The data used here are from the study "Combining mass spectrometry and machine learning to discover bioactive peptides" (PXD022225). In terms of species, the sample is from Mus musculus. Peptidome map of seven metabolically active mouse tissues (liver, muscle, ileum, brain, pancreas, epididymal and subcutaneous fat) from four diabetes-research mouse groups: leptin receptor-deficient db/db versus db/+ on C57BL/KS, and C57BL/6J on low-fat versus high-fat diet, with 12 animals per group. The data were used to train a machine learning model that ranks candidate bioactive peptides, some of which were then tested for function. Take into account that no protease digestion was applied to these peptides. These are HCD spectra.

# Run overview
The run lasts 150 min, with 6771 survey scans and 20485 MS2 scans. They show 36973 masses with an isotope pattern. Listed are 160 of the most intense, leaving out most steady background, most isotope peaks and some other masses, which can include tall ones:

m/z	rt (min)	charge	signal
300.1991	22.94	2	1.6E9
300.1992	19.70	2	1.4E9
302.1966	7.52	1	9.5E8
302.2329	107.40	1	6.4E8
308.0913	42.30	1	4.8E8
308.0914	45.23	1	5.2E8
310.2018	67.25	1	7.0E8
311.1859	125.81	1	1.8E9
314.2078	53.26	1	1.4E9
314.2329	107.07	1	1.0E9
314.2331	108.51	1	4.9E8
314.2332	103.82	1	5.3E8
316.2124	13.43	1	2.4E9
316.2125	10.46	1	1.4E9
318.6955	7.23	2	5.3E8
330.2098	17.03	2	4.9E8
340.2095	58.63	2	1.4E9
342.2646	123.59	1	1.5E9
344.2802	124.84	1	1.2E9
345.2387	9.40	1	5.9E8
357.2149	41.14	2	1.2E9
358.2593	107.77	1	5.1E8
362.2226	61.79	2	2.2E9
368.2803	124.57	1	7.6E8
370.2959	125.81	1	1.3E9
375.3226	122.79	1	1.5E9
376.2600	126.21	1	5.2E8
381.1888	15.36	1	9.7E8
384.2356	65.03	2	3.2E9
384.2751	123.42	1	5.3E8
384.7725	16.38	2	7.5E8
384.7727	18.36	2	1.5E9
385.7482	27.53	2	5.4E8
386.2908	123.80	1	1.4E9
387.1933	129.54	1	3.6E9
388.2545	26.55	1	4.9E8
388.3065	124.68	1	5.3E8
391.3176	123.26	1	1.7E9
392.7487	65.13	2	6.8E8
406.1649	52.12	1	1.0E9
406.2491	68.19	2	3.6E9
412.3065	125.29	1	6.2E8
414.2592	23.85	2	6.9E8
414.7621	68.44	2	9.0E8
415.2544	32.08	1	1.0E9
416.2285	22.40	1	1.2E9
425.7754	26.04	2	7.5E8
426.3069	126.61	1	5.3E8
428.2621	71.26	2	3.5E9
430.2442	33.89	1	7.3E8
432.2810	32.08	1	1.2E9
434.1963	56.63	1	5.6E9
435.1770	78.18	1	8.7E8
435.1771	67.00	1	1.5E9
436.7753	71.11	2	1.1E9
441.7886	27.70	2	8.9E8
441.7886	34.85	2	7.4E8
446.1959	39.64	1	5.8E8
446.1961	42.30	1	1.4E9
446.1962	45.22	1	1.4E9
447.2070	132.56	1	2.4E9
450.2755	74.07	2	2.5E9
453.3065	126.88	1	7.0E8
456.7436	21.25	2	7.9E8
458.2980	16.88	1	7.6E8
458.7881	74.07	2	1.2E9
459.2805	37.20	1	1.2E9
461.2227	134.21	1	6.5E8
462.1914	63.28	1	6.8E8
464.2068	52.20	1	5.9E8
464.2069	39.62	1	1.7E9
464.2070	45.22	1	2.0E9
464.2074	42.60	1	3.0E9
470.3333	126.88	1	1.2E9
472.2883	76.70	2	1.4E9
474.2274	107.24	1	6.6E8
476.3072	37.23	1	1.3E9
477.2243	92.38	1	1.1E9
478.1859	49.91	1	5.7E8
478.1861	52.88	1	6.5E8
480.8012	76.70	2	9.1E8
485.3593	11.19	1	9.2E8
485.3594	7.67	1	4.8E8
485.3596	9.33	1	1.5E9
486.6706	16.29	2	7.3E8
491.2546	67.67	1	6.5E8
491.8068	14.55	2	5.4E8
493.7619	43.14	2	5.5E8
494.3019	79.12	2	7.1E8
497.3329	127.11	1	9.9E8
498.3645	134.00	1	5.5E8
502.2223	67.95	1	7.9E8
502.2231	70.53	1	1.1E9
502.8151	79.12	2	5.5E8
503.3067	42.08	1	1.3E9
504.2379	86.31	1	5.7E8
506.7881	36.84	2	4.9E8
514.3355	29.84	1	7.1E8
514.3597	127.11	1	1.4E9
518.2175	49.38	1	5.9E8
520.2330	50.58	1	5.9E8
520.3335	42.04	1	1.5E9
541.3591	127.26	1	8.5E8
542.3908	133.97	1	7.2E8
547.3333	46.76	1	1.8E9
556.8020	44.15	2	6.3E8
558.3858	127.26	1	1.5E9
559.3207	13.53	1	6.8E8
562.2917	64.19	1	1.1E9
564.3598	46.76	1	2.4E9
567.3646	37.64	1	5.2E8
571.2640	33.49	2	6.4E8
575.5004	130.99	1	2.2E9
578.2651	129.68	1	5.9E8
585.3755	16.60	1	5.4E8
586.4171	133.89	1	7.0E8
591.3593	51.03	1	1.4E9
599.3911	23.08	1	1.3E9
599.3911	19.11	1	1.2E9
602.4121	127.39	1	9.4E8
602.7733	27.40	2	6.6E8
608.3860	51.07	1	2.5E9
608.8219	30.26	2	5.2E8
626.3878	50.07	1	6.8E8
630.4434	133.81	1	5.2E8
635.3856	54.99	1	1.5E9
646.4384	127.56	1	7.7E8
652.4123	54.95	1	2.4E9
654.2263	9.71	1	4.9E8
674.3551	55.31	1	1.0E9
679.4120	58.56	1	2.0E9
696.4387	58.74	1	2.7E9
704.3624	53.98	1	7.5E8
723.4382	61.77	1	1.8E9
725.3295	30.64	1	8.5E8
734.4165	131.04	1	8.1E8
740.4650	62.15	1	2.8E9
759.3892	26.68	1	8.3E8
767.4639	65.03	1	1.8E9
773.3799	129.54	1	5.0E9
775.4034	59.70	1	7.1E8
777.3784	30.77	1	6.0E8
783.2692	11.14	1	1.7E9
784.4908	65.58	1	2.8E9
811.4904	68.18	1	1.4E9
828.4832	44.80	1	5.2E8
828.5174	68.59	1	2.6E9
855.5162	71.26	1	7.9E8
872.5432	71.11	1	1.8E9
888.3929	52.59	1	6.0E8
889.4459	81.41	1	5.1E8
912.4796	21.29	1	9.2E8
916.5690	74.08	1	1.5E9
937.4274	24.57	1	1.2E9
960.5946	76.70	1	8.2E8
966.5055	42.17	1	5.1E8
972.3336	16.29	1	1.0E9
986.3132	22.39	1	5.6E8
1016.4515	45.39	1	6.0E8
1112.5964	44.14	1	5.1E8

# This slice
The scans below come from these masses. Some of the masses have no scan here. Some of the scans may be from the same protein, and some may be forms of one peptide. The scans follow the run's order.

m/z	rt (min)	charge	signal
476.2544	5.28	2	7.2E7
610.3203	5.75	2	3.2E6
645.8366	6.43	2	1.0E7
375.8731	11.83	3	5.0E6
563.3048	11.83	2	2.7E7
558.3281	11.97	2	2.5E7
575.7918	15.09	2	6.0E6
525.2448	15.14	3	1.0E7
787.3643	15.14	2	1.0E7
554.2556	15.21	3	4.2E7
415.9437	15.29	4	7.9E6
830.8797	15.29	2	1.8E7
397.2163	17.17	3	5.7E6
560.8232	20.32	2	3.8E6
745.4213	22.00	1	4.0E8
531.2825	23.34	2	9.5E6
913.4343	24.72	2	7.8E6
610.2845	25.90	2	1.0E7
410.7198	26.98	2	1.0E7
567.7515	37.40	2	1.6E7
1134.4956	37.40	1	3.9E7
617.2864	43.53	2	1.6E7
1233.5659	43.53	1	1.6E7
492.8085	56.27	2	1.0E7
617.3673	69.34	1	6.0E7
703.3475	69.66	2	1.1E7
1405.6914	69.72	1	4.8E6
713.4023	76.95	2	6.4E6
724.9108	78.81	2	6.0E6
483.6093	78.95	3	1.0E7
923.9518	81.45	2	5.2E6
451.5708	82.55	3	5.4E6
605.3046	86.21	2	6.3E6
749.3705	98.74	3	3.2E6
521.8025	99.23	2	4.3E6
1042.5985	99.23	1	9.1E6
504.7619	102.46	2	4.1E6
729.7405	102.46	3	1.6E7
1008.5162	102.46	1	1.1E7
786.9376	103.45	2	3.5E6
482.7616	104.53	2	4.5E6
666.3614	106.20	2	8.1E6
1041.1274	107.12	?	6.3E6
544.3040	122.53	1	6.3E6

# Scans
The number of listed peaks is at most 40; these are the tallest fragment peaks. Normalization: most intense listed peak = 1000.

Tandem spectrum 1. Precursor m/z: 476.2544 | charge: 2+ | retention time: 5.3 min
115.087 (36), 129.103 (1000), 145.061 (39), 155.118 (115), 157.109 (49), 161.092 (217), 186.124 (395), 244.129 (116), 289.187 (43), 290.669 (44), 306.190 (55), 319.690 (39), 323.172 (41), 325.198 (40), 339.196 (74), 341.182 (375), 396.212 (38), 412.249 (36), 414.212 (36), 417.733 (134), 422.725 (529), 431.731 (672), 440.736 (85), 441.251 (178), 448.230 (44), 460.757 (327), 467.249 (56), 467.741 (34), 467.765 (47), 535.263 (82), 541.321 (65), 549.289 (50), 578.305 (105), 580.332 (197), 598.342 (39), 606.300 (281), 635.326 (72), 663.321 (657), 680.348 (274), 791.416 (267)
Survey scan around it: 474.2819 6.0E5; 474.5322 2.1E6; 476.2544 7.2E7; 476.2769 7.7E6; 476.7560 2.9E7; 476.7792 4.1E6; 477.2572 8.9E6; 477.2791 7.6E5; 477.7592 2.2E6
Candidate: RQYSAGKAA
Certainty: 0.99
From: Carbamoyl-phosphate synthase [ammonia], mitochondrial (Cps1, Q8C196)
Fragment matches: 161.092 -> y2 | 186.124 -> int. GK | 244.129 -> y6-17^2 | 289.187 -> y3 | 396.212 -> b7^2 | 422.725 -> b8-18^2 | 431.731 -> b8^2 | 448.230 -> b3 | 467.249 -> prec-18^2 | 467.741 -> prec-17^2 | 535.263 -> b4 | 578.305 -> a5 | 606.300 -> b5 | 635.326 -> a6 | 663.321 -> b6 | 791.416 -> b7

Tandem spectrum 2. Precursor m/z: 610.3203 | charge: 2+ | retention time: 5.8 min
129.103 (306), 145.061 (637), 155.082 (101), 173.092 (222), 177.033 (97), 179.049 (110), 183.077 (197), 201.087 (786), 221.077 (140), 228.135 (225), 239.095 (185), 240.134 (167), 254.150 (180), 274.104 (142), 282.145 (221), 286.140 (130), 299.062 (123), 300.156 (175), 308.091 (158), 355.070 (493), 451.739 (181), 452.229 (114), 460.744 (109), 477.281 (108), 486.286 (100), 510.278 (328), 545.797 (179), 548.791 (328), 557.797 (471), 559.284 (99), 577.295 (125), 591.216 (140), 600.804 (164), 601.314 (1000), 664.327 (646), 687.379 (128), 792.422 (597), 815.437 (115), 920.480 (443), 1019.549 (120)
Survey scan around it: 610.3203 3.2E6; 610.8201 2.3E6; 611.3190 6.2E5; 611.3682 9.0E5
Candidate: EAVQKSRTVDS
Certainty: 0.99
From: Carbamoyl-phosphate synthase [ammonia], mitochondrial (Cps1, Q8C196)
Fragment matches: 173.092 -> a2 | 183.077 -> b2-18 | 201.087 -> b2 | 221.077 -> y2 | 228.135 -> int. VQ | 282.145 -> b3-18 | 300.156 -> b3 | 451.739 -> y8-18^2 | 452.229 -> y8-17^2 | 460.744 -> y8^2 | 510.278 -> y9^2 | 545.797 -> y10^2 | 548.791 -> b10-18^2 | 557.797 -> b10^2 | 559.284 -> y5-18 | 577.295 -> y5 | 601.314 -> prec-18^2 | 664.327 -> y6 | 792.422 -> y7 | 920.480 -> y8 | 1019.549 -> y9

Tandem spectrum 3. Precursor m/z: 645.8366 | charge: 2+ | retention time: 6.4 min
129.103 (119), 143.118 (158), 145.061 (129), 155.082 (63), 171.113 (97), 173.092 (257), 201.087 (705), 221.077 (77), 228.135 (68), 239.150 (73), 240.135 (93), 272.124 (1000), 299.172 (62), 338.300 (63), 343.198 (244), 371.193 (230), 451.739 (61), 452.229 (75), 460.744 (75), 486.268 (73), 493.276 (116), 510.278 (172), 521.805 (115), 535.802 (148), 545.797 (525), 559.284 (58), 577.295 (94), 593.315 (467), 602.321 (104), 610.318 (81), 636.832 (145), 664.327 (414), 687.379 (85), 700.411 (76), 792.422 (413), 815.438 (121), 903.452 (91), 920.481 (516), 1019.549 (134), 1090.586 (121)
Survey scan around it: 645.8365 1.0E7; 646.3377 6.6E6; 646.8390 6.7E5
Relative to scan 2, the neutral mass is about 71.03 Da heavier. Shared peaks include scan 2's y5, y6, y7, y8, y8^2, y9, y9^2 and y10^2. Moved by the same mass, divided by the ion's charge: that scan's b2 to 272.124 (b3 here), b3 to 371.193 (b4 here), b10^2 to 593.315 (b11^2 here).
Candidate: AEAVQKSRTVDS
Certainty: 0.99
From: Carbamoyl-phosphate synthase [ammonia], mitochondrial (Cps1, Q8C196)
Fragment matches: 143.118 -> int. AV-28 | 171.113 -> int. AV | 173.092 -> a2 | 201.087 -> b2 | 221.077 -> y2 | 228.135 -> int. VQ | 272.124 -> b3 | 299.172 -> int. AVQ | 343.198 -> a4 | 371.193 -> b4 | 451.739 -> y8-18^2 | 452.229 -> y8-17^2 | 460.744 -> y8^2 | 486.268 -> b9^2 | 510.278 -> y9^2 | 535.802 -> b10^2 | 545.797 -> y10^2 | 559.284 -> y5-18 | 577.295 -> y5 | 593.315 -> b11^2 | 610.318 -> y11^2 | 636.832 -> prec-18^2 | 664.327 -> y6 | 792.422 -> y7 | 903.452 -> y8-17 | 920.481 -> y8 | 1019.549 -> y9 | 1090.586 -> y10

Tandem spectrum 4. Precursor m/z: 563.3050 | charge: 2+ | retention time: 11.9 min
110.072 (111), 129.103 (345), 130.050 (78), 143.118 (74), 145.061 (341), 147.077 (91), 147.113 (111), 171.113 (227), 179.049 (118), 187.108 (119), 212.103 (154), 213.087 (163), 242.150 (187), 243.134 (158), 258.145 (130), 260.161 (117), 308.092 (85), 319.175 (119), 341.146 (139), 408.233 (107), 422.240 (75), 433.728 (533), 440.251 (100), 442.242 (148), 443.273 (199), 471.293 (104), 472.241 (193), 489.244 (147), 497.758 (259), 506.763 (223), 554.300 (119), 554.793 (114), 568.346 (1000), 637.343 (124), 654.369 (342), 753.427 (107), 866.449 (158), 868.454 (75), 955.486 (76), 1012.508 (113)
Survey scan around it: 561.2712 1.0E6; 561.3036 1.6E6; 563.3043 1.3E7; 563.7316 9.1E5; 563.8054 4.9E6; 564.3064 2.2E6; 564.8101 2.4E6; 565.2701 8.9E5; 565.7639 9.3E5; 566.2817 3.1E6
Candidate: RTGKPNPDQL
Certainty: 0.99
From: 3-hydroxyanthranilate 3,4-dioxygenase (Haao, Q78JT3)
Fragment matches: 242.150 -> y2-18 | 243.134 -> y2-17 | 260.161 -> y2 | 319.175 -> b6-17^2 | 341.146 -> int. PDQ | 433.728 -> b8^2 | 443.273 -> b4 | 472.241 -> y4 | 489.244 -> b9-17^2 | 497.758 -> b9^2 | 554.300 -> prec-18^2 | 554.793 -> prec-17^2 | 637.343 -> b6-17 | 654.369 -> b6 | 866.449 -> b8 | 868.454 -> y8

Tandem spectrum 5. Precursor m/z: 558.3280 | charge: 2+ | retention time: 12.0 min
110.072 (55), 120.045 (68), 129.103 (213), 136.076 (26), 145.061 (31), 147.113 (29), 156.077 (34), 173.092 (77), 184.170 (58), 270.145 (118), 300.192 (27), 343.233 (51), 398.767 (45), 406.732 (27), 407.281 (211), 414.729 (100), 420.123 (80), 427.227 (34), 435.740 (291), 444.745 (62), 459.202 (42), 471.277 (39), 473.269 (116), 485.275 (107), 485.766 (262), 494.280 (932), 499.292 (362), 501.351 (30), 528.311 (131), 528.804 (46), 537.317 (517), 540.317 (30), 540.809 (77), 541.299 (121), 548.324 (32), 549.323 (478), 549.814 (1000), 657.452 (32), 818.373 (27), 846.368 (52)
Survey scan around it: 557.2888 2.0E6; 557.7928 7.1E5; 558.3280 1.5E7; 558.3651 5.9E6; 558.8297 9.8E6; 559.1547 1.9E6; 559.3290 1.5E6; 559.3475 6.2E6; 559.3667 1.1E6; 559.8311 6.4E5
Candidate: (+42.01)-MERRVRVK
Certainty: 0.90
From: 3-hydroxyanthranilate 3,4-dioxygenase (Haao, Q78JT3)
Fragment matches: 129.103 -> y1-18 | 147.113 -> y1 | 398.767 -> y6-17^2 | 407.281 -> y6^2 | 427.227 -> b6-17^2 | 435.740 -> b6^2 | 459.202 -> b3 | 485.275 -> b7^2 | 501.351 -> y4 | 549.323 -> prec-18^2 | 549.814 -> prec-17^2 | 657.452 -> y5

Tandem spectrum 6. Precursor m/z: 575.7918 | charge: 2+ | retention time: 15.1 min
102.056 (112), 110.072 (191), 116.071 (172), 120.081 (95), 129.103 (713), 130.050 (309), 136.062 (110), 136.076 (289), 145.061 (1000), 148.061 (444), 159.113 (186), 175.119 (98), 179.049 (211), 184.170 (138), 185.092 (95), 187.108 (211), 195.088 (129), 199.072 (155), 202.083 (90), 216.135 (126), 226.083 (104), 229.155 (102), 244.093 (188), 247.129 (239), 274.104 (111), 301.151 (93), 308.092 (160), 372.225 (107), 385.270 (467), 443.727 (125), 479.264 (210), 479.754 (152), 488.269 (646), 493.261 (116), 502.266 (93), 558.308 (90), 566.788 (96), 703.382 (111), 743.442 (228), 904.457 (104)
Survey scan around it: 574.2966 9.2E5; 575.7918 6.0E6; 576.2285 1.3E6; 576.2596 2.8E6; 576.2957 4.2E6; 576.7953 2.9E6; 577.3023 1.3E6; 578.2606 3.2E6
Candidate: (+42.01)-SSKKMVNSVE
Certainty: 0.75
From: Triokinase/FMN cyclase (Tkfc, Q8VC30), if the peptide is right
Fragment matches: 102.056 -> a1 | 130.050 -> b1 | 148.061 -> y1 | 199.072 -> b2-18 | 247.129 -> y2 | 301.151 -> int. VNS | 443.727 -> b8-18^2 | 493.261 -> b9-18^2 | 502.266 -> b9^2 | 566.788 -> prec-18^2 | 703.382 -> b6 | 904.457 -> b8

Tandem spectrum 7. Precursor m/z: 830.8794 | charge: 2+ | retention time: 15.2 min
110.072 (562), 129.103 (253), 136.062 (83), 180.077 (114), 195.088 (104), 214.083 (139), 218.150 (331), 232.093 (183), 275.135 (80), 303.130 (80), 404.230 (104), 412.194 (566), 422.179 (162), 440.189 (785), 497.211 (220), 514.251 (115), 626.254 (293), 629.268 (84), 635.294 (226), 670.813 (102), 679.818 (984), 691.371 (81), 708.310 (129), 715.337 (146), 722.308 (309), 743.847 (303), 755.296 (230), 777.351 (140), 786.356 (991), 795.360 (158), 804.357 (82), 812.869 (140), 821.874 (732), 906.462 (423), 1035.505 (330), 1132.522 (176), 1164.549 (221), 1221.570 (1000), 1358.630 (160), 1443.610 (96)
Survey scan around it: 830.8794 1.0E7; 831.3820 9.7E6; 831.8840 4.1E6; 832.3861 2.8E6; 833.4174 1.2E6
Candidate: SSGAHGEEGSARMWKA
Certainty: 0.99
From: Cytochrome c oxidase subunit 6A1, mitochondrial (Cox6a1, P43024)
Fragment matches: 110.072 -> imm. H | 195.088 -> int. HG | 214.083 -> b3-18 | 218.150 -> y2 | 232.093 -> b3 | 275.135 -> a4 | 303.130 -> b4 | 404.230 -> y3 | 412.194 -> a5 | 422.179 -> b5-18 | 440.189 -> b5 | 497.211 -> b6 | 626.254 -> b7 | 629.268 -> b13^2 | 670.813 -> y12-18^2 | 679.818 -> y12^2 | 691.371 -> y5 | 715.337 -> y13^2 | 722.308 -> b14^2 | 743.847 -> y14^2 | 755.296 -> b8 | 777.351 -> b15-18^2 | 786.356 -> b15^2 | 821.874 -> prec-18^2 | 906.462 -> y8 | 1035.505 -> y9 | 1164.549 -> y10 | 1221.570 -> y11 | 1358.630 -> y12 | 1443.610 -> b14

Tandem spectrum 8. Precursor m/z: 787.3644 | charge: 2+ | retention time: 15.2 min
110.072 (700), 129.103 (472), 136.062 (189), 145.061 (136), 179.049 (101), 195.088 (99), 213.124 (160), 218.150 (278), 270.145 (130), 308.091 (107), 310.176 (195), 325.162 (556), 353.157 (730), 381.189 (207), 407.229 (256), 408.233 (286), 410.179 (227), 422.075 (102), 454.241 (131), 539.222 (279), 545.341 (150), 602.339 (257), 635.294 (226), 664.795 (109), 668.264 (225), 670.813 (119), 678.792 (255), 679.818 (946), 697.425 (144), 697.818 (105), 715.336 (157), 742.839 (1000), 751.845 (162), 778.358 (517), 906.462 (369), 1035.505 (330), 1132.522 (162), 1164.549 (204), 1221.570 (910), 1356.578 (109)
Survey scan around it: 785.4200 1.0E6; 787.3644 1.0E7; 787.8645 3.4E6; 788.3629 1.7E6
Against scan 7, the neutral mass is about 87.03 Da lighter. The peaks in common include scan 7's y2, y8, y9, y10, y11, y12^2 and y13^2. Shifted by that mass: scan 7's b3 to 145.061 (b2 here), b5 to 353.157 (b4 here), b6 to 410.179 (b5 here), b7 to 539.222 (b6 here), b8 to 668.264 (b7 here).
Candidate: SGAHGEEGSARMWKA
Certainty: 0.99
From: Cytochrome c oxidase subunit 6A1, mitochondrial (Cox6a1, P43024)
Fragment matches: 110.072 -> imm. H | 145.061 -> b2 | 195.088 -> int. HG | 218.150 -> y2 | 325.162 -> a4 | 353.157 -> b4 | 410.179 -> b5 | 539.222 -> b6 | 668.264 -> b7 | 670.813 -> y12-18^2 | 678.792 -> b13^2 | 679.818 -> y12^2 | 715.336 -> y13^2 | 742.839 -> b14^2 | 778.358 -> prec-18^2 | 906.462 -> y8 | 1035.505 -> y9 | 1164.549 -> y10 | 1221.570 -> y11 | 1356.578 -> b13

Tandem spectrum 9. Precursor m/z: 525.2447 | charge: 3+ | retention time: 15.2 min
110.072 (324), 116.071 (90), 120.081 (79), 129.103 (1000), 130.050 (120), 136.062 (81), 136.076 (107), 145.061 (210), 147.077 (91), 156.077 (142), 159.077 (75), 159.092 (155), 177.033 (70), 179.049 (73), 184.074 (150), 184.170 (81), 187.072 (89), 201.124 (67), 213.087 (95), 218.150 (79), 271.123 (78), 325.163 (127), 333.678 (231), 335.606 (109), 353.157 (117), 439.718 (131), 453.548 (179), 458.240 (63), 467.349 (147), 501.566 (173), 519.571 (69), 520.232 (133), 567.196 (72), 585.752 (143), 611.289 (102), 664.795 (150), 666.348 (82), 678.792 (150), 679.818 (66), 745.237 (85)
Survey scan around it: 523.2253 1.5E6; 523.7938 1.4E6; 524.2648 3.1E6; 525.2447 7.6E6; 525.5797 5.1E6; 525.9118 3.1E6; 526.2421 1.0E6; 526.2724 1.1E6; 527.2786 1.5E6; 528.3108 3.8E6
Same neutral mass as scan 8, at another charge and at about the same time. Recurring here: scan 8's b2, b4, b13^2, y2 and y12^2.
Candidate: SGAHGEEGSARMWKA
Certainty: 0.90
From: Cytochrome c oxidase subunit 6A1, mitochondrial (Cox6a1, P43024)
Fragment matches: 110.072 -> imm. H | 145.061 -> b2 | 159.092 -> imm. W | 201.124 -> y2-17 | 218.150 -> y2 | 325.163 -> a4 | 353.157 -> b4 | 453.548 -> y12^3 | 519.571 -> prec-17^3 | 520.232 -> b11^2 | 585.752 -> b12^2 | 611.289 -> y11^2 | 678.792 -> b13^2 | 679.818 -> y12^2

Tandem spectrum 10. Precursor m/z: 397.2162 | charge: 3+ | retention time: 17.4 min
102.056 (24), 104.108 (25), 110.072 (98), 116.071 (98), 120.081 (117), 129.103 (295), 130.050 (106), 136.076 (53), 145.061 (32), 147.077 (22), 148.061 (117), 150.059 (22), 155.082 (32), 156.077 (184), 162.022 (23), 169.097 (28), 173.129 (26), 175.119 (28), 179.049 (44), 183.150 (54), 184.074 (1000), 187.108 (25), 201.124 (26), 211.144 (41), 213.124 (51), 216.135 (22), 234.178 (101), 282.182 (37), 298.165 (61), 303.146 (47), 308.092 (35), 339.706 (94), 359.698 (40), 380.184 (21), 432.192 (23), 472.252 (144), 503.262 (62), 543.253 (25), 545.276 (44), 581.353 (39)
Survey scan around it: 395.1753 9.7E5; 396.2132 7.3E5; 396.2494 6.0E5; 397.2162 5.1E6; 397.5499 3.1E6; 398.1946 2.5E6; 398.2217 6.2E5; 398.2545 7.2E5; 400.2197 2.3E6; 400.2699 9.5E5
Candidate: RTVDSKSLFH
Certainty: 0.90
From: Carbamoyl-phosphate synthase [ammonia], mitochondrial (Cps1, Q8C196)
Fragment matches: 110.072 -> imm. H | 120.081 -> imm. F | 156.077 -> y1 | 303.146 -> y2 | 359.698 -> y6^2 | 472.252 -> b4 | 503.262 -> y4

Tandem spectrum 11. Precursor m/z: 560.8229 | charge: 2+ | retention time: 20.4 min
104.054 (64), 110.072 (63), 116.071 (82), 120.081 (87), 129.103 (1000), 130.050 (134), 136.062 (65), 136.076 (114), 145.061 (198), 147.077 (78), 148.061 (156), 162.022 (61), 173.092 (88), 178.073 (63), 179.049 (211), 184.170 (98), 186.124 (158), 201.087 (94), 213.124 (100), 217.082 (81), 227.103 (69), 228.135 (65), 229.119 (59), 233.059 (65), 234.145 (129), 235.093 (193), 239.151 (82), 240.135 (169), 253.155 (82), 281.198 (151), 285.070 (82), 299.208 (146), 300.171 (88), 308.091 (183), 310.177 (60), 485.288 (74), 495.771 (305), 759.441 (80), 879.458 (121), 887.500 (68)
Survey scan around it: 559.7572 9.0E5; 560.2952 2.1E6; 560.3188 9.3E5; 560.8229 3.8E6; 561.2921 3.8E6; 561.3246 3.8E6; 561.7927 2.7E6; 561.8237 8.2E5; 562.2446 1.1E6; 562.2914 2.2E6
Candidate: KLFAEAVQKS
Certainty: 0.90
From: Carbamoyl-phosphate synthase [ammonia], mitochondrial (Cps1, Q8C196)
Fragment matches: 120.081 -> imm. F | 234.145 -> y2 | 759.441 -> b7 | 879.458 -> y8 | 887.500 -> b8

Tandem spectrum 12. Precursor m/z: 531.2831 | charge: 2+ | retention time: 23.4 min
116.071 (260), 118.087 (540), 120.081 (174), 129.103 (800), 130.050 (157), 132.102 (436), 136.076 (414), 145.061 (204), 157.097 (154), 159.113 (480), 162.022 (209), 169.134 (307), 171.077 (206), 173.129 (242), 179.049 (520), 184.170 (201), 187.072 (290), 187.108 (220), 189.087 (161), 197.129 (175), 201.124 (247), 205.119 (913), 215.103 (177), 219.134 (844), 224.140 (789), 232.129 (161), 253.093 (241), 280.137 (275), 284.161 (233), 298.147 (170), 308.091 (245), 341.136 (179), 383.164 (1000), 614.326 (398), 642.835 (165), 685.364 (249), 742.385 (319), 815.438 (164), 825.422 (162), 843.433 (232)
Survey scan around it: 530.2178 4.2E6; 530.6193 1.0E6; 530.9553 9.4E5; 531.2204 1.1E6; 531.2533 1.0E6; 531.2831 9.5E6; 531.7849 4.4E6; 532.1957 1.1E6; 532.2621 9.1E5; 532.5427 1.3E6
Candidate: SRELQAGTSL
Certainty: 0.99
From: 3-hydroxyanthranilate 3,4-dioxygenase (Haao, Q78JT3)
Fragment matches: 132.102 -> y1 | 201.124 -> y2-18 | 219.134 -> y2 | 614.326 -> b5 | 685.364 -> b6 | 742.385 -> b7 | 815.438 -> a8 | 825.422 -> b8-18 | 843.433 -> b8

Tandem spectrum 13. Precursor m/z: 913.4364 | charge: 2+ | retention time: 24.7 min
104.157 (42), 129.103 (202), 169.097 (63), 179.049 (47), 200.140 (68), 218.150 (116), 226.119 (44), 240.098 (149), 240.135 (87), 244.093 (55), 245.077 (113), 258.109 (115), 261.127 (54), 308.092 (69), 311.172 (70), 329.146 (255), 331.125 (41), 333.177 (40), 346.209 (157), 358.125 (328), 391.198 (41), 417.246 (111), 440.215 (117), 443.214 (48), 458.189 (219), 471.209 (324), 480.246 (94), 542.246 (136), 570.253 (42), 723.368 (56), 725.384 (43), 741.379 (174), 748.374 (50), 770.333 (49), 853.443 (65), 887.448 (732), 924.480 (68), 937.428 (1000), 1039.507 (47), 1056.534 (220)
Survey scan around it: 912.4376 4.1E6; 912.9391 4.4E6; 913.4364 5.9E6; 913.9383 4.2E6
Candidate: GDASPAAAEPGAKEELQAN
Certainty: 0.90
From: Myristoylated alanine-rich C-kinase substrate (Marcks, P26645)
Fragment matches: 244.093 -> b3 | 331.125 -> b4 | 480.246 -> y9^2 | 570.253 -> b7 | 748.374 -> y15^2 | 770.333 -> b9 | 1039.507 -> y10-17 | 1056.534 -> y10

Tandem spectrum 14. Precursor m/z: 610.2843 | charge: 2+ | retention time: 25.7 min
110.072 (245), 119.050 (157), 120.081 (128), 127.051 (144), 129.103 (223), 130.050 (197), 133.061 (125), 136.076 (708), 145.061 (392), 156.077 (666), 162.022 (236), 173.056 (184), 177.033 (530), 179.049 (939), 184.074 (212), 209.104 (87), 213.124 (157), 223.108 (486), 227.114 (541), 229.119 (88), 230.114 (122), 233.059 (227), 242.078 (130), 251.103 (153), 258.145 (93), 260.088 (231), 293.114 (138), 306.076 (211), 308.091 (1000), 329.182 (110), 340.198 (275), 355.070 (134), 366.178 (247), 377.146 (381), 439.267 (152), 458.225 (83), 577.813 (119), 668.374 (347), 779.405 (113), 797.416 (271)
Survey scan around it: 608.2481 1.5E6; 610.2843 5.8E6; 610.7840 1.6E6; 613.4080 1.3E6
Candidate: GDSYETQVIAH
Certainty: 0.99
From: 3-hydroxyanthranilate 3,4-dioxygenase (Haao, Q78JT3)
Fragment matches: 110.072 -> imm. H | 136.076 -> imm. Y | 145.061 -> a2 | 156.077 -> y1 | 173.056 -> b2 | 209.104 -> y2-18 | 227.114 -> y2 | 242.078 -> b3-18 | 260.088 -> b3 | 329.182 -> int. TQV | 340.198 -> y3 | 439.267 -> y4 | 458.225 -> int. ETQV | 668.374 -> y6 | 779.405 -> y7-18 | 797.416 -> y7

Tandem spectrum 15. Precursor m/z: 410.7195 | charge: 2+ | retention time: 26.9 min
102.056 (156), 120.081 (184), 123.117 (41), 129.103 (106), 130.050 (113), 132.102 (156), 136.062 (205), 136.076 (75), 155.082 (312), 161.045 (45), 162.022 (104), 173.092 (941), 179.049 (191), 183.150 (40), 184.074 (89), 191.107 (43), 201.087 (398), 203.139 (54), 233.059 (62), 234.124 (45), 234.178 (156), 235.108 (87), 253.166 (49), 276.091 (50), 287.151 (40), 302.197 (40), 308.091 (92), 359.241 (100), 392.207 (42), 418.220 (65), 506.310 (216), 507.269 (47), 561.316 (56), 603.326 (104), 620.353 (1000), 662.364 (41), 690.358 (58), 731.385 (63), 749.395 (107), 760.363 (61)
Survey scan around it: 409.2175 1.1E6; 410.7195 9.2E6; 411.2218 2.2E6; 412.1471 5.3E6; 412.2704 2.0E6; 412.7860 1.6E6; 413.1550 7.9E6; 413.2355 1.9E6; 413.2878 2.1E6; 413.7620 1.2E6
Candidate: AENFRAL
Certainty: 0.90
Fragment matches: 102.056 -> imm. E | 120.081 -> imm. F | 132.102 -> y1 | 173.092 -> a2 | 201.087 -> b2 | 203.139 -> y2 | 359.241 -> y3 | 418.220 -> int. NFR | 506.310 -> y4 | 603.326 -> y5-17 | 620.353 -> y5 | 731.385 -> y6-18 | 749.395 -> y6

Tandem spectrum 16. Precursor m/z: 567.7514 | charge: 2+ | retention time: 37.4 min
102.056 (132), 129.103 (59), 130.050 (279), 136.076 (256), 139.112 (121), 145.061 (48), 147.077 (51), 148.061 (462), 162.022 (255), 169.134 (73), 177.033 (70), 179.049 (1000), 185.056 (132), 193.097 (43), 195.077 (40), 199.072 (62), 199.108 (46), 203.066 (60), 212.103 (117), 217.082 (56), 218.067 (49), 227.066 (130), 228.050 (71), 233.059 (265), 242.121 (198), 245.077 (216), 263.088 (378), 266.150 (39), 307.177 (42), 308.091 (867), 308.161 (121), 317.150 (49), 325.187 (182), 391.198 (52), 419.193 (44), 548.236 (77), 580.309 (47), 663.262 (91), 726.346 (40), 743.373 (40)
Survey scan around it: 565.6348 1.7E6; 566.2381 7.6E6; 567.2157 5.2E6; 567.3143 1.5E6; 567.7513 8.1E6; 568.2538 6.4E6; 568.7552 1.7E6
Candidate: NPLPTGYEDE
Certainty: 0.99
From: Cytochrome c oxidase subunit 6A1, mitochondrial (Cox6a1, P43024)
Fragment matches: 102.056 -> imm. E | 130.050 -> y1-18 | 136.076 -> imm. Y | 148.061 -> y1 | 195.077 -> b2-17 | 212.103 -> b2 | 245.077 -> y2-18 | 263.088 -> y2 | 307.177 -> b3-18 | 308.161 -> b3-17 | 325.187 -> b3 | 419.193 -> int. PTGY | 548.236 -> int. PTGYE | 580.309 -> b6 | 663.262 -> int. PTGYED | 726.346 -> b7-17 | 743.373 -> b7

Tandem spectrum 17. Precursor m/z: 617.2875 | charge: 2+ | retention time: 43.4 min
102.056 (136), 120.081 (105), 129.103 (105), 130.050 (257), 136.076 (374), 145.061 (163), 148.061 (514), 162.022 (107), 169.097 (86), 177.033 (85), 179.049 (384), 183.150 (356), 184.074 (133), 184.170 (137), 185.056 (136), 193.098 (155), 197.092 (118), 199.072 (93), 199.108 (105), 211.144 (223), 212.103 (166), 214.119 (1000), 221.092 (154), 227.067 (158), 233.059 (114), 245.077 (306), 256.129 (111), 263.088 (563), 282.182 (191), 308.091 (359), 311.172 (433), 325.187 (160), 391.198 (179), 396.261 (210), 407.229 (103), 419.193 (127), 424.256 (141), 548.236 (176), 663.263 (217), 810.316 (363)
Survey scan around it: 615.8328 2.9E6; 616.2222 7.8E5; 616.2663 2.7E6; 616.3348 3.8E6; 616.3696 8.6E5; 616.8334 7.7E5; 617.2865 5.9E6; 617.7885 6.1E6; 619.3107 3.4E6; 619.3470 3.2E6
Compared with scan 16, this peptide measures about 99.07 Da heavier. Recurring here: scan 16's y1 and y2. Shifted by that mass: that scan's b2 to 311.172 (b3 here), b3 to 424.256 (b4 here).
Candidate: VNPLPTGYEDE
Certainty: 0.99
From: Cytochrome c oxidase subunit 6A1, mitochondrial (Cox6a1, P43024)
Fragment matches: 102.056 -> imm. E | 130.050 -> y1-18 | 136.076 -> imm. Y | 148.061 -> y1 | 183.150 -> int. PL-28 | 193.098 -> int. GY-28 | 197.092 -> b2-17 | 199.108 -> int. PT | 211.144 -> int. PL | 212.103 -> int. NP | 214.119 -> b2 | 221.092 -> int. GY | 245.077 -> y2-18 | 256.129 -> int. PTG | 263.088 -> y2 | 311.172 -> b3 | 325.187 -> int. NPL | 396.261 -> a4 | 407.229 -> b4-17 | 419.193 -> int. PTGY | 424.256 -> b4 | 548.236 -> int. PTGYE | 663.263 -> int. PTGYED | 810.316 -> y7

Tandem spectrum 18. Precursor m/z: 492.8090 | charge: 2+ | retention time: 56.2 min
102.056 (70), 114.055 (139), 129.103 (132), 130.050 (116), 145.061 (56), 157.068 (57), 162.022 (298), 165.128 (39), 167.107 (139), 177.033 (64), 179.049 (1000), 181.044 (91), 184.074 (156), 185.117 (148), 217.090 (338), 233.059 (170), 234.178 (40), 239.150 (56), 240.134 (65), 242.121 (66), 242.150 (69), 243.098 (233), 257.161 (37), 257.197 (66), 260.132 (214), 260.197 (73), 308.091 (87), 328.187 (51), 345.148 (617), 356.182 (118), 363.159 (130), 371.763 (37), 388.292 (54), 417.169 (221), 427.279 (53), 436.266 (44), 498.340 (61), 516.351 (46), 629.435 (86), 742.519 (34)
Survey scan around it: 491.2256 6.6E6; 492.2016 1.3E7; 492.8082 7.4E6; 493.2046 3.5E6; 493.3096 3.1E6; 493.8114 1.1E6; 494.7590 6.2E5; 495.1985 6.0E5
Candidate: (+42.01)-AELIQKKL
Certainty: 0.99
From: Prefoldin subunit 6 (Pfdn6, Q03958)
Fragment matches: 102.056 -> imm. E | 114.055 -> b1 | 243.098 -> b2 | 260.197 -> y2 | 328.187 -> a3 | 356.182 -> b3 | 371.763 -> y6^2 | 388.292 -> y3 | 427.279 -> y7-18^2 | 498.340 -> y4-18 | 516.351 -> y4 | 629.435 -> y5 | 742.519 -> y6

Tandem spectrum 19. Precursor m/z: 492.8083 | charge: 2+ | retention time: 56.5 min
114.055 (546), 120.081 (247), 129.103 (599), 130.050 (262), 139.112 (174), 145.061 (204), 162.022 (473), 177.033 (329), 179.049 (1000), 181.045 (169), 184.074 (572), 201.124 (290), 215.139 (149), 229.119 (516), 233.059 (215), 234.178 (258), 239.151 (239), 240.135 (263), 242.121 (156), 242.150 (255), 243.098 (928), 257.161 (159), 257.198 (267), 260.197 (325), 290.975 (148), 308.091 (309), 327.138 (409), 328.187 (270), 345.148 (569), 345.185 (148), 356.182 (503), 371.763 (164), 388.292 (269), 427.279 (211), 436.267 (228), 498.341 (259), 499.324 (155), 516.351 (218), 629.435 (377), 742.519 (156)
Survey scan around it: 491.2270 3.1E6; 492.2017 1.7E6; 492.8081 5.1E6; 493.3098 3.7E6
The same precursor as scan 18 and at about the same time. Recurring here: scan 18's b2, b3, y2, y3, y4, y5, y6 and y6^2.
Candidate: (+42.01)-AELIQKKL
Certainty: 0.99
From: Prefoldin subunit 6 (Pfdn6, Q03958)
Fragment matches: 114.055 -> b1 | 243.098 -> b2 | 260.197 -> y2 | 328.187 -> a3 | 356.182 -> b3 | 371.763 -> y6^2 | 388.292 -> y3 | 427.279 -> y7-18^2 | 498.341 -> y4-18 | 499.324 -> y4-17 | 516.351 -> y4 | 629.435 -> y5 | 742.519 -> y6

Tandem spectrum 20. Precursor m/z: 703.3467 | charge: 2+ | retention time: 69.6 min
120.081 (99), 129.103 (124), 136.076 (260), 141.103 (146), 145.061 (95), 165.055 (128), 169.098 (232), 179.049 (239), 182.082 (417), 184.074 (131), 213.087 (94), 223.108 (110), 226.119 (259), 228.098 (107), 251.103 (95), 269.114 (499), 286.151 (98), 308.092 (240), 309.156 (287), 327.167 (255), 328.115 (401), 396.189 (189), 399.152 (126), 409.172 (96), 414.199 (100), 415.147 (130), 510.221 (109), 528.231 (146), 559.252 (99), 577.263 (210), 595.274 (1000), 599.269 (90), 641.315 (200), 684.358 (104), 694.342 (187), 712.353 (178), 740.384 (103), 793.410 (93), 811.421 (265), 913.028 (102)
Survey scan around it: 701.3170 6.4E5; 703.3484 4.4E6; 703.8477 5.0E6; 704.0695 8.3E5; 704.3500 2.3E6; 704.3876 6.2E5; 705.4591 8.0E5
Candidate: APDDSLLVPAGTSY
Certainty: 0.99
From: 3-hydroxyanthranilate 3,4-dioxygenase (Haao, Q78JT3)
Fragment matches: 136.076 -> imm. Y | 141.103 -> a2 | 169.098 -> b2 | 182.082 -> y1 | 213.087 -> int. PD | 226.119 -> int. PAG | 251.103 -> y2-18 | 269.114 -> y2 | 327.167 -> int. PAGT | 328.115 -> int. PDD | 399.152 -> b4 | 409.172 -> y4-18 | 414.199 -> int. PAGTS | 415.147 -> int. PDDS | 528.231 -> int. PDDSL | 577.263 -> y6-18 | 595.274 -> y6 | 599.269 -> b6 | 641.315 -> int. PDDSLL | 684.358 -> a7 | 694.342 -> y7 | 712.353 -> b7 | 793.410 -> b8-18 | 811.421 -> b8

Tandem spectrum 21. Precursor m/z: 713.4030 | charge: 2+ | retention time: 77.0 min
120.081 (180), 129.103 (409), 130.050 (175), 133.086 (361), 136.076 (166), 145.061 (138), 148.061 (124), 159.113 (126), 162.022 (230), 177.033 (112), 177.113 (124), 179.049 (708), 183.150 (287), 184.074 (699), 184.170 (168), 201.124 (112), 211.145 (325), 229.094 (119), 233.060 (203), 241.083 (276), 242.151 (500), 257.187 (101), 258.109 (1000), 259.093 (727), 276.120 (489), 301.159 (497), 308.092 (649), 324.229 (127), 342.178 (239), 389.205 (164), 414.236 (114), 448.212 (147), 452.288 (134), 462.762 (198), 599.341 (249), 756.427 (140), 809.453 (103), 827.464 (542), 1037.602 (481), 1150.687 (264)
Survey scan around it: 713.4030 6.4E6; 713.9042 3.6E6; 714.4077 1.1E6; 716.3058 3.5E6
Candidate: KDLGTQLAPIIQE
Certainty: 0.99
From: 3-hydroxyanthranilate 3,4-dioxygenase (Haao, Q78JT3)
Fragment matches: 130.050 -> y1-18 | 148.061 -> y1 | 183.150 -> int. PI-28 | 211.145 -> int. PI | 242.151 -> int. QL | 258.109 -> y2-18 | 259.093 -> y2-17 | 276.120 -> y2 | 324.229 -> int. PII | 389.205 -> y3 | 414.236 -> b4 | 452.288 -> int. PIIQ | 462.762 -> b9^2 | 599.341 -> y5 | 756.427 -> b7 | 809.453 -> b8-18 | 827.464 -> b8 | 1037.602 -> b10 | 1150.687 -> b11

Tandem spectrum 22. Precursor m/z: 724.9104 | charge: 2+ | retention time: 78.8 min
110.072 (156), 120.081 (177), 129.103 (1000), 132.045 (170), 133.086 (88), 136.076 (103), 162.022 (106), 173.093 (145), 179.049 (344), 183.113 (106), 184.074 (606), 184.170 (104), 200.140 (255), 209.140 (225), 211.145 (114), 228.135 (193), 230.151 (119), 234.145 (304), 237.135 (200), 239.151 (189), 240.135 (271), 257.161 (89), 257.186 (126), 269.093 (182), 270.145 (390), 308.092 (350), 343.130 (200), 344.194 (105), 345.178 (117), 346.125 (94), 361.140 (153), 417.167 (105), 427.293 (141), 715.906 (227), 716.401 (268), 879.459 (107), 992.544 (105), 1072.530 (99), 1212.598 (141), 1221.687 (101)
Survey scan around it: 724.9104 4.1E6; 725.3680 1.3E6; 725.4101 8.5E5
Candidate: QVTKLFAEAVQKS
Certainty: 0.90
From: Carbamoyl-phosphate synthase [ammonia], mitochondrial (Cps1, Q8C196)
Fragment matches: 120.081 -> imm. F | 200.140 -> a2 | 228.135 -> b2 | 234.145 -> y2 | 344.194 -> y3-18 | 345.178 -> y3-17 | 715.906 -> prec-18^2 | 716.401 -> prec-17^2 | 879.459 -> y8 | 992.544 -> y9 | 1221.687 -> y11

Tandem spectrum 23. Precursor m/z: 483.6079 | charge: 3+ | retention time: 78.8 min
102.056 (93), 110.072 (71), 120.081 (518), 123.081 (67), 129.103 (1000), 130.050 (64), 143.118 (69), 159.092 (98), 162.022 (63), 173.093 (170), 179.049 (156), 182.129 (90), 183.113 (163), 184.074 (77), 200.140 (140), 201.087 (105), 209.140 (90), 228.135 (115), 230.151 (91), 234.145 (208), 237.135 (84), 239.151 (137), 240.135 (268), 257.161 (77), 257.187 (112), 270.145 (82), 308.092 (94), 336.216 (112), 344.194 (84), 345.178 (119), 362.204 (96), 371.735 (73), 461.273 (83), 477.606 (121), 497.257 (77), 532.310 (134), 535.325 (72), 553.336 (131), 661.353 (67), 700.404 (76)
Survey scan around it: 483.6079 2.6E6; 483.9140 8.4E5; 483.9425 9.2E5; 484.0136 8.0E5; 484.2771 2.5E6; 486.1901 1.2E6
Candidate: QVTKLFAEAVQKS
Certainty: 0.99
From: Carbamoyl-phosphate synthase [ammonia], mitochondrial (Cps1, Q8C196)
Fragment matches: 102.056 -> imm. E | 120.081 -> imm. F | 173.093 -> y3-17^2 | 200.140 -> a2 | 228.135 -> b2 | 234.145 -> y2 | 344.194 -> y3-18 | 345.178 -> y3-17 | 362.204 -> y3 | 461.273 -> y4 | 477.606 -> prec-18^3 | 532.310 -> y5 | 553.336 -> b5-17 | 661.353 -> y6 | 700.404 -> b6-17

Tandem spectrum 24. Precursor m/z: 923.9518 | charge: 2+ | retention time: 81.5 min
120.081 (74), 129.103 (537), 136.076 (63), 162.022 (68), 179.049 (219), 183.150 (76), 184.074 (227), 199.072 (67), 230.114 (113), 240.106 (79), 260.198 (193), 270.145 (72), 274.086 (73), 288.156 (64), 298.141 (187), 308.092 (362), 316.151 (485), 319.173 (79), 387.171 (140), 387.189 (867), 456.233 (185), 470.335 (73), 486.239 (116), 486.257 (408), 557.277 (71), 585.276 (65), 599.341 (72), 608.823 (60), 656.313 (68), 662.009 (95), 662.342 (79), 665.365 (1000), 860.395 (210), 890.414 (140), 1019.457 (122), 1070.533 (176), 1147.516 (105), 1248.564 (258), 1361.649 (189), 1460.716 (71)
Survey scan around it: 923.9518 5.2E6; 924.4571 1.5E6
Candidate: (+42.01)-SSVAVLTQESFAEHRSG
Certainty: 0.99
From: Vigilin (Hdlbp, Q8VDJ3)
Fragment matches: 120.081 -> imm. F | 199.072 -> b2-18 | 230.114 -> int. TQ | 288.156 -> a3 | 298.141 -> b3-18 | 316.151 -> b3 | 319.173 -> y3 | 387.189 -> b4 | 456.233 -> y4 | 486.257 -> b5 | 585.276 -> y5 | 599.341 -> b6 | 656.313 -> y6 | 890.414 -> y8 | 1019.457 -> y9 | 1147.516 -> y10 | 1248.564 -> y11 | 1361.649 -> y12 | 1460.716 -> y13

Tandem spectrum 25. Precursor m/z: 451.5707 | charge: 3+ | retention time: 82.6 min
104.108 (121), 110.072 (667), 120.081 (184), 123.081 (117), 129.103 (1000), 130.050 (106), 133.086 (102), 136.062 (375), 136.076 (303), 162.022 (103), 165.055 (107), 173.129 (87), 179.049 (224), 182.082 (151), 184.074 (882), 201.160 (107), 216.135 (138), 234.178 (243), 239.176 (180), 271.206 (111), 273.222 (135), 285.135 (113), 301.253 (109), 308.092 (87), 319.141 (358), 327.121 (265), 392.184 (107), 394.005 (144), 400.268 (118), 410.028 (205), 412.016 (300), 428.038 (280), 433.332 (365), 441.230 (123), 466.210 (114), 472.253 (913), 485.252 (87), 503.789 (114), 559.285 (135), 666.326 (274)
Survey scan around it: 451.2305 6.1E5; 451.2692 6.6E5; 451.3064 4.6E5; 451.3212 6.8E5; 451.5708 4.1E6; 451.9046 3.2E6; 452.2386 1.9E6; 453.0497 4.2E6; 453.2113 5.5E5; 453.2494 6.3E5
Relative to scan 10, this peptide measures about 163.06 Da heavier. The peaks in common include that scan's b4. Shifted by that mass, divided by the ion's charge: that scan's y1 to 319.141 (y2 here), y2 to 466.210 (y3 here), y4 to 666.326 (y5 here), y6^2 to 441.230 (y7^2 here).
Candidate: RTVDSKSLFHY
Certainty: 0.99
From: Carbamoyl-phosphate synthase [ammonia], mitochondrial (Cps1, Q8C196)
Fragment matches: 110.072 -> imm. H | 120.081 -> imm. F | 136.076 -> imm. Y | 182.082 -> y1 | 319.141 -> y2 | 441.230 -> y7^2 | 466.210 -> y3 | 472.253 -> b4 | 485.252 -> int. SLFH | 559.285 -> b5 | 666.326 -> y5

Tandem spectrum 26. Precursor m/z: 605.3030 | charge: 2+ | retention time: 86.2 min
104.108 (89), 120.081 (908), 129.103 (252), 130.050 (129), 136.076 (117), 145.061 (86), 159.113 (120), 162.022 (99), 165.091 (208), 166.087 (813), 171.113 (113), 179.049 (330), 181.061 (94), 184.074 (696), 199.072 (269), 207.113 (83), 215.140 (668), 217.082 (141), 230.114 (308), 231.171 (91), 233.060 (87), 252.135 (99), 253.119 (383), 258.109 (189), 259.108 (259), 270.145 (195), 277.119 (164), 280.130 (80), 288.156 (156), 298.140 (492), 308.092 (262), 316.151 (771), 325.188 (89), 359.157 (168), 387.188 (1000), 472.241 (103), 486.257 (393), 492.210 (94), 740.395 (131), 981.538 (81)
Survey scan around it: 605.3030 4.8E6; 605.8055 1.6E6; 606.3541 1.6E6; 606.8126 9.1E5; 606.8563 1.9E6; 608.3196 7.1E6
Compared with scan 24, this peptide measures about 637.30 Da lighter. The peaks in common include scan 24's b3, b4 and b5. Moved by the same mass: scan 24's y8 to 253.119 (y2 here).
Candidate: (+42.01)-SSVAVLTQESF
Certainty: 0.99
From: Vigilin (Hdlbp, Q8VDJ3)
Fragment matches: 120.081 -> imm. F | 130.050 -> b1 | 166.087 -> y1 | 171.113 -> int. VA | 199.072 -> b2-18 | 215.140 -> int. LT | 217.082 -> b2 | 230.114 -> int. TQ | 253.119 -> y2 | 258.109 -> int. QE | 288.156 -> a3 | 298.140 -> b3-18 | 316.151 -> b3 | 359.157 -> int. TQE | 387.188 -> b4 | 472.241 -> int. LTQE | 486.257 -> b5 | 492.210 -> y4-18

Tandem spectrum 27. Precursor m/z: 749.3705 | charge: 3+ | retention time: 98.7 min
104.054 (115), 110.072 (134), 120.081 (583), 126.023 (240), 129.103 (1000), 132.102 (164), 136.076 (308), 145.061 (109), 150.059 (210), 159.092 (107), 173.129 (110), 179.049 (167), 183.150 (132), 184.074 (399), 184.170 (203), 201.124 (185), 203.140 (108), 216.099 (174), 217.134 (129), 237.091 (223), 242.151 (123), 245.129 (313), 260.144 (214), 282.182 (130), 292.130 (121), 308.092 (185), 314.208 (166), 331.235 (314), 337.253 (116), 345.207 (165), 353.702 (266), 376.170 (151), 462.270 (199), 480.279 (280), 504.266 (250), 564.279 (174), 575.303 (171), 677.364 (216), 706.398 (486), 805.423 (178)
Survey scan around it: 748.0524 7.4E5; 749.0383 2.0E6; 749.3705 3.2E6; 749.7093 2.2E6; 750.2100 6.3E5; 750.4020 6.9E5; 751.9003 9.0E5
Candidate: no reliable match

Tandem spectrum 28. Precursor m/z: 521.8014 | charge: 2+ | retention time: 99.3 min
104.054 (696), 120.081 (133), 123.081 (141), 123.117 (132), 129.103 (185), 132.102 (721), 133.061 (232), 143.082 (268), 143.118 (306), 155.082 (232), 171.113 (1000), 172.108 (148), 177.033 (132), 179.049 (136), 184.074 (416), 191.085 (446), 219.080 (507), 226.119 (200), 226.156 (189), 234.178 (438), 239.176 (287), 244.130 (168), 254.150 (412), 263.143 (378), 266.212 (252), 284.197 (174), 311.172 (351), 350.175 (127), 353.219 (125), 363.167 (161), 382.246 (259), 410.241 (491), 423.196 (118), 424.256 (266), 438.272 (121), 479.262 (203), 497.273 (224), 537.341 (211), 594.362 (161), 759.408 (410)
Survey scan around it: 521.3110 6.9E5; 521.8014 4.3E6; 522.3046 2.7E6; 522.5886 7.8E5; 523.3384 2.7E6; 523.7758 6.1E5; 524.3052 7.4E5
Candidate: VALPGVGVSML
Certainty: 0.99
From: Cytochrome c oxidase subunit 6A1, mitochondrial (Cox6a1, P43024)
Fragment matches: 104.054 -> imm. M | 132.102 -> y1 | 143.118 -> a2 | 171.113 -> b2 | 226.119 -> int. GVS-18 | 244.130 -> int. GVS | 254.150 -> int. PGV | 263.143 -> y2 | 284.197 -> b3 | 311.172 -> int. PGVG | 350.175 -> y3 | 410.241 -> int. PGVGV | 438.272 -> b5 | 497.273 -> int. PGVGVS | 537.341 -> b6 | 594.362 -> b7 | 759.408 -> y8

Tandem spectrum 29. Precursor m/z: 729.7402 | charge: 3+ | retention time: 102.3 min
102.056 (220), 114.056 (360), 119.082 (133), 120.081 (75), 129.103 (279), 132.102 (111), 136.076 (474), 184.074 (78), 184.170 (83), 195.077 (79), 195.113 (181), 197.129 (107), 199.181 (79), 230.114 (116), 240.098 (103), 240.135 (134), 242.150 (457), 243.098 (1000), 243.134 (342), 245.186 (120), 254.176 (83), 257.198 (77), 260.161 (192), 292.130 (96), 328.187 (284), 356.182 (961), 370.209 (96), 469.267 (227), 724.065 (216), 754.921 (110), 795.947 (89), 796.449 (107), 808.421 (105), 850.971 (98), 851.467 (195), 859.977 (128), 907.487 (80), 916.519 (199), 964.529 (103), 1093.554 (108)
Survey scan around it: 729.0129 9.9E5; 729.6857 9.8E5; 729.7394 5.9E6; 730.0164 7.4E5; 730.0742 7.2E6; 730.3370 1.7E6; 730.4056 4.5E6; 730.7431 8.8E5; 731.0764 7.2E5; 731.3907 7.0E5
Compared with scan 18, the neutral mass is about 1202.60 Da heavier. The peaks in common include scan 18's b1, b2 and b3.
Candidate: (+42.01)-AELIQKKLQGEVEKYQQL
Certainty: 0.99
From: Prefoldin subunit 6 (Pfdn6, Q03958)
Fragment matches: 102.056 -> imm. E | 114.056 -> b1 | 132.102 -> y1 | 136.076 -> imm. Y | 242.150 -> y2-18 | 243.098 -> b2 | 243.134 -> y2-17 | 257.198 -> int. KK | 260.161 -> y2 | 292.130 -> int. YQ | 328.187 -> a3 | 356.182 -> b3 | 370.209 -> y3-18 | 469.267 -> b4 | 724.065 -> prec-17^3 | 754.921 -> b13^2 | 795.947 -> y13^2 | 796.449 -> y13^2 13C | 808.421 -> y6 | 850.971 -> y14-18^2 | 851.467 -> y14-17^2 | 859.977 -> y14^2 | 907.487 -> y7 | 916.519 -> y15^2 | 964.529 -> b16^2 | 1093.554 -> y9

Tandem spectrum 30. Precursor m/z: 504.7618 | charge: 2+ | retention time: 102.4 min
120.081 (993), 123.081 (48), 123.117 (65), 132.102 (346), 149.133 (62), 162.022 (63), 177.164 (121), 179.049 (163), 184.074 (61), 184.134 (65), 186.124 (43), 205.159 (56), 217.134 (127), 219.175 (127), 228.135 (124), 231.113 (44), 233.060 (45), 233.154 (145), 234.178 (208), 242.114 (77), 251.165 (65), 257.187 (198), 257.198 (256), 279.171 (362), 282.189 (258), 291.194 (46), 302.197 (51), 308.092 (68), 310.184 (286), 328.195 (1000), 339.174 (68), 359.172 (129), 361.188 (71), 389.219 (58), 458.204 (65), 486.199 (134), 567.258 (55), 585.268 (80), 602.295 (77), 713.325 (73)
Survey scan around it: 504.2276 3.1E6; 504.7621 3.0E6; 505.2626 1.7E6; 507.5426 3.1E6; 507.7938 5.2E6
Candidate: SGPFNVQFL
Certainty: 0.85
From: Carbamoyl-phosphate synthase [ammonia], mitochondrial (Cps1, Q8C196)
Fragment matches: 120.081 -> imm. F | 132.102 -> y1 | 242.114 -> b3 | 279.171 -> y2 | 359.172 -> int. PFN | 361.188 -> int. FNV | 389.219 -> y3-18 | 486.199 -> b5-17 | 585.268 -> b6-17 | 602.295 -> b6 | 713.325 -> b7-17

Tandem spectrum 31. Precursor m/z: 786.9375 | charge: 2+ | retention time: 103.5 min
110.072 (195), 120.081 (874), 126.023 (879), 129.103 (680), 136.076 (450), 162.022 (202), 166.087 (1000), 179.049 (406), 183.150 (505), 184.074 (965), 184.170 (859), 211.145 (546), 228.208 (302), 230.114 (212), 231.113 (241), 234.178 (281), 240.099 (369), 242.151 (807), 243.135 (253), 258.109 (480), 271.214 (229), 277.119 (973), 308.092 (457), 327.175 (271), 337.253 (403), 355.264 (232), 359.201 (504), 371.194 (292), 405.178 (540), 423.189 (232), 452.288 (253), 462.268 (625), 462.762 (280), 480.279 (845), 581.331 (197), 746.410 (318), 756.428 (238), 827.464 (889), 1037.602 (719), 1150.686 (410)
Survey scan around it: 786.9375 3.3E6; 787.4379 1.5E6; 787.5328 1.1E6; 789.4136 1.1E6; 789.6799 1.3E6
Relative to scan 21, this peptide measures about 147.07 Da heavier. Recurring here: that scan's b7, b8, b9^2, b10 and b11. Moved by the same mass: that scan's y2 to 423.189 (y3 here), y5 to 746.410 (y6 here).
Candidate: KDLGTQLAPIIQEF
Certainty: 0.90
From: 3-hydroxyanthranilate 3,4-dioxygenase (Haao, Q78JT3)
Fragment matches: 120.081 -> imm. F | 166.087 -> y1 | 277.119 -> y2-18 | 371.194 -> int. IQE | 405.178 -> y3-18 | 423.189 -> y3 | 452.288 -> int. PIIQ | 462.762 -> b9^2 | 581.331 -> int. PIIQE | 746.410 -> y6 | 756.428 -> b7 | 827.464 -> b8 | 1037.602 -> b10 | 1150.686 -> b11

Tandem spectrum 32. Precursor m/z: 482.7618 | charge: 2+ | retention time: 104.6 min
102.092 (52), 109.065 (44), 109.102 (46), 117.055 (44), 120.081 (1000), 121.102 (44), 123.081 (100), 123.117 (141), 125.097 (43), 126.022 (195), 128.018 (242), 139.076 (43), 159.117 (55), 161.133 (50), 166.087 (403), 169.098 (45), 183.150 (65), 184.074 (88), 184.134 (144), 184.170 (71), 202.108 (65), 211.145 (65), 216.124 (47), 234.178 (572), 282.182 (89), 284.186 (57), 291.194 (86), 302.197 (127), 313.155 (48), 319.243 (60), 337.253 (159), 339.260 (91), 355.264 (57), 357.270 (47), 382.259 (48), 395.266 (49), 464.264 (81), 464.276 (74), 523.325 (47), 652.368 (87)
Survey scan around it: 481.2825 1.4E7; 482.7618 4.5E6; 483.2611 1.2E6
Candidate: APIIQEFF
Certainty: 0.95
From: 3-hydroxyanthranilate 3,4-dioxygenase (Haao, Q78JT3)
Fragment matches: 120.081 -> imm. F | 166.087 -> y1 | 169.098 -> b2 | 282.182 -> b3 | 313.155 -> y2 | 395.266 -> b4 | 523.325 -> b5 | 652.368 -> b6

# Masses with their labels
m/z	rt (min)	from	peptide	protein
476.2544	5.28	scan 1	RQYSAGKAA	Cps1
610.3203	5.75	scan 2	EAVQKSRTVDS	Cps1
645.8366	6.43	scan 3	AEAVQKSRTVDS	Cps1
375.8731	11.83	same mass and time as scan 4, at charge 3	RTGKPNPDQL	Haao
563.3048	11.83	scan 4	RTGKPNPDQL	Haao
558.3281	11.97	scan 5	(+42.01)-MERRVRVK	Haao
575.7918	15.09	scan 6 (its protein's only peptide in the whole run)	(+42.01)-SSKKMVNSVE (uncertain)	Tkfc, if the peptide is right (rests on one peptide)
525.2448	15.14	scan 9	SGAHGEEGSARMWKA	Cox6a1
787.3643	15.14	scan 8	SGAHGEEGSARMWKA	Cox6a1
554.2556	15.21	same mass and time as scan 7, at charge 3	SSGAHGEEGSARMWKA	Cox6a1
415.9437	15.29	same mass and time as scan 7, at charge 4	SSGAHGEEGSARMWKA	Cox6a1
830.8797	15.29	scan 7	SSGAHGEEGSARMWKA	Cox6a1
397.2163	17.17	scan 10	RTVDSKSLFH	Cps1
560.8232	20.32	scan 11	KLFAEAVQKS	Cps1
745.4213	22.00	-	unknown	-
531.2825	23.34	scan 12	SRELQAGTSL	Haao
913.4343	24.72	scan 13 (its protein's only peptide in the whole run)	GDASPAAAEPGAKEELQAN	Marcks (rests on one peptide)
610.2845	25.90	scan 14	GDSYETQVIAH	Haao
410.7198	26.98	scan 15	AENFRAL	-
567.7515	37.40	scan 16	NPLPTGYEDE	Cox6a1
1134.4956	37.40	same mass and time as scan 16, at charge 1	NPLPTGYEDE	Cox6a1
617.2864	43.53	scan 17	VNPLPTGYEDE	Cox6a1
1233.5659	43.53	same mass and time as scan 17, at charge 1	VNPLPTGYEDE	Cox6a1
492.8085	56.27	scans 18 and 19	(+42.01)-AELIQKKL	Pfdn6
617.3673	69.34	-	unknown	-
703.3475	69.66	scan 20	APDDSLLVPAGTSY	Haao
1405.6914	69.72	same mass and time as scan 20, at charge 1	APDDSLLVPAGTSY	Haao
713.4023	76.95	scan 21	KDLGTQLAPIIQE	Haao
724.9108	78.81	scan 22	QVTKLFAEAVQKS	Cps1
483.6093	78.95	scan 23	QVTKLFAEAVQKS	Cps1
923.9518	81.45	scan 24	(+42.01)-SSVAVLTQESFAEHRSG	Hdlbp
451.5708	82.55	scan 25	RTVDSKSLFHY	Cps1
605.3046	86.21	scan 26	(+42.01)-SSVAVLTQESF	Hdlbp
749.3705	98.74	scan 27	unknown	-
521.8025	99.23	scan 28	VALPGVGVSML	Cox6a1
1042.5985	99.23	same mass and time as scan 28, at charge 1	VALPGVGVSML	Cox6a1
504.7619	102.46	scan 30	SGPFNVQFL	Cps1
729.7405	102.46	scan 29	(+42.01)-AELIQKKLQGEVEKYQQL	Pfdn6
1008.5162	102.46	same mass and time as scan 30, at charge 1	SGPFNVQFL	Cps1
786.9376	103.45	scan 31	KDLGTQLAPIIQEF	Haao
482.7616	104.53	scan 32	APIIQEFF	Haao
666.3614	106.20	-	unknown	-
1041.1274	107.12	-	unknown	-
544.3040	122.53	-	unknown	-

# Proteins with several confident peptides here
- Scans 1, 2, 3, 10, 11, 22, 23, 25 and 30: 8 peptides of Carbamoyl-phosphate synthase [ammonia], mitochondrial (Cps1, Q8C196). These scans cover residues 1237-1245 and 1468-1500 of its 1500 residues.
- Scans 4, 5, 12, 14, 20, 21, 31 and 32: 8 peptides of 3-hydroxyanthranilate 3,4-dioxygenase (Haao, Q78JT3). These scans cover residues 1-8, 135-149, 155-164, 191-200, 204-214 and 249-262 of its 286 residues.
- Scans 7, 8, 9, 16, 17 and 28: 5 peptides of Cytochrome c oxidase subunit 6A1, mitochondrial (Cox6a1, P43024). These scans cover residues 27-42, 47-57 and 101-111 of its 111 residues.
- Scans 18, 19 and 29: 2 peptides of Prefoldin subunit 6 (Pfdn6, Q03958). These scans cover residues 2-19 of its 127 residues.
- Scans 24 and 26: 2 peptides of Vigilin (Hdlbp, Q8VDJ3). These scans cover residues 2-18 of its 1268 residues.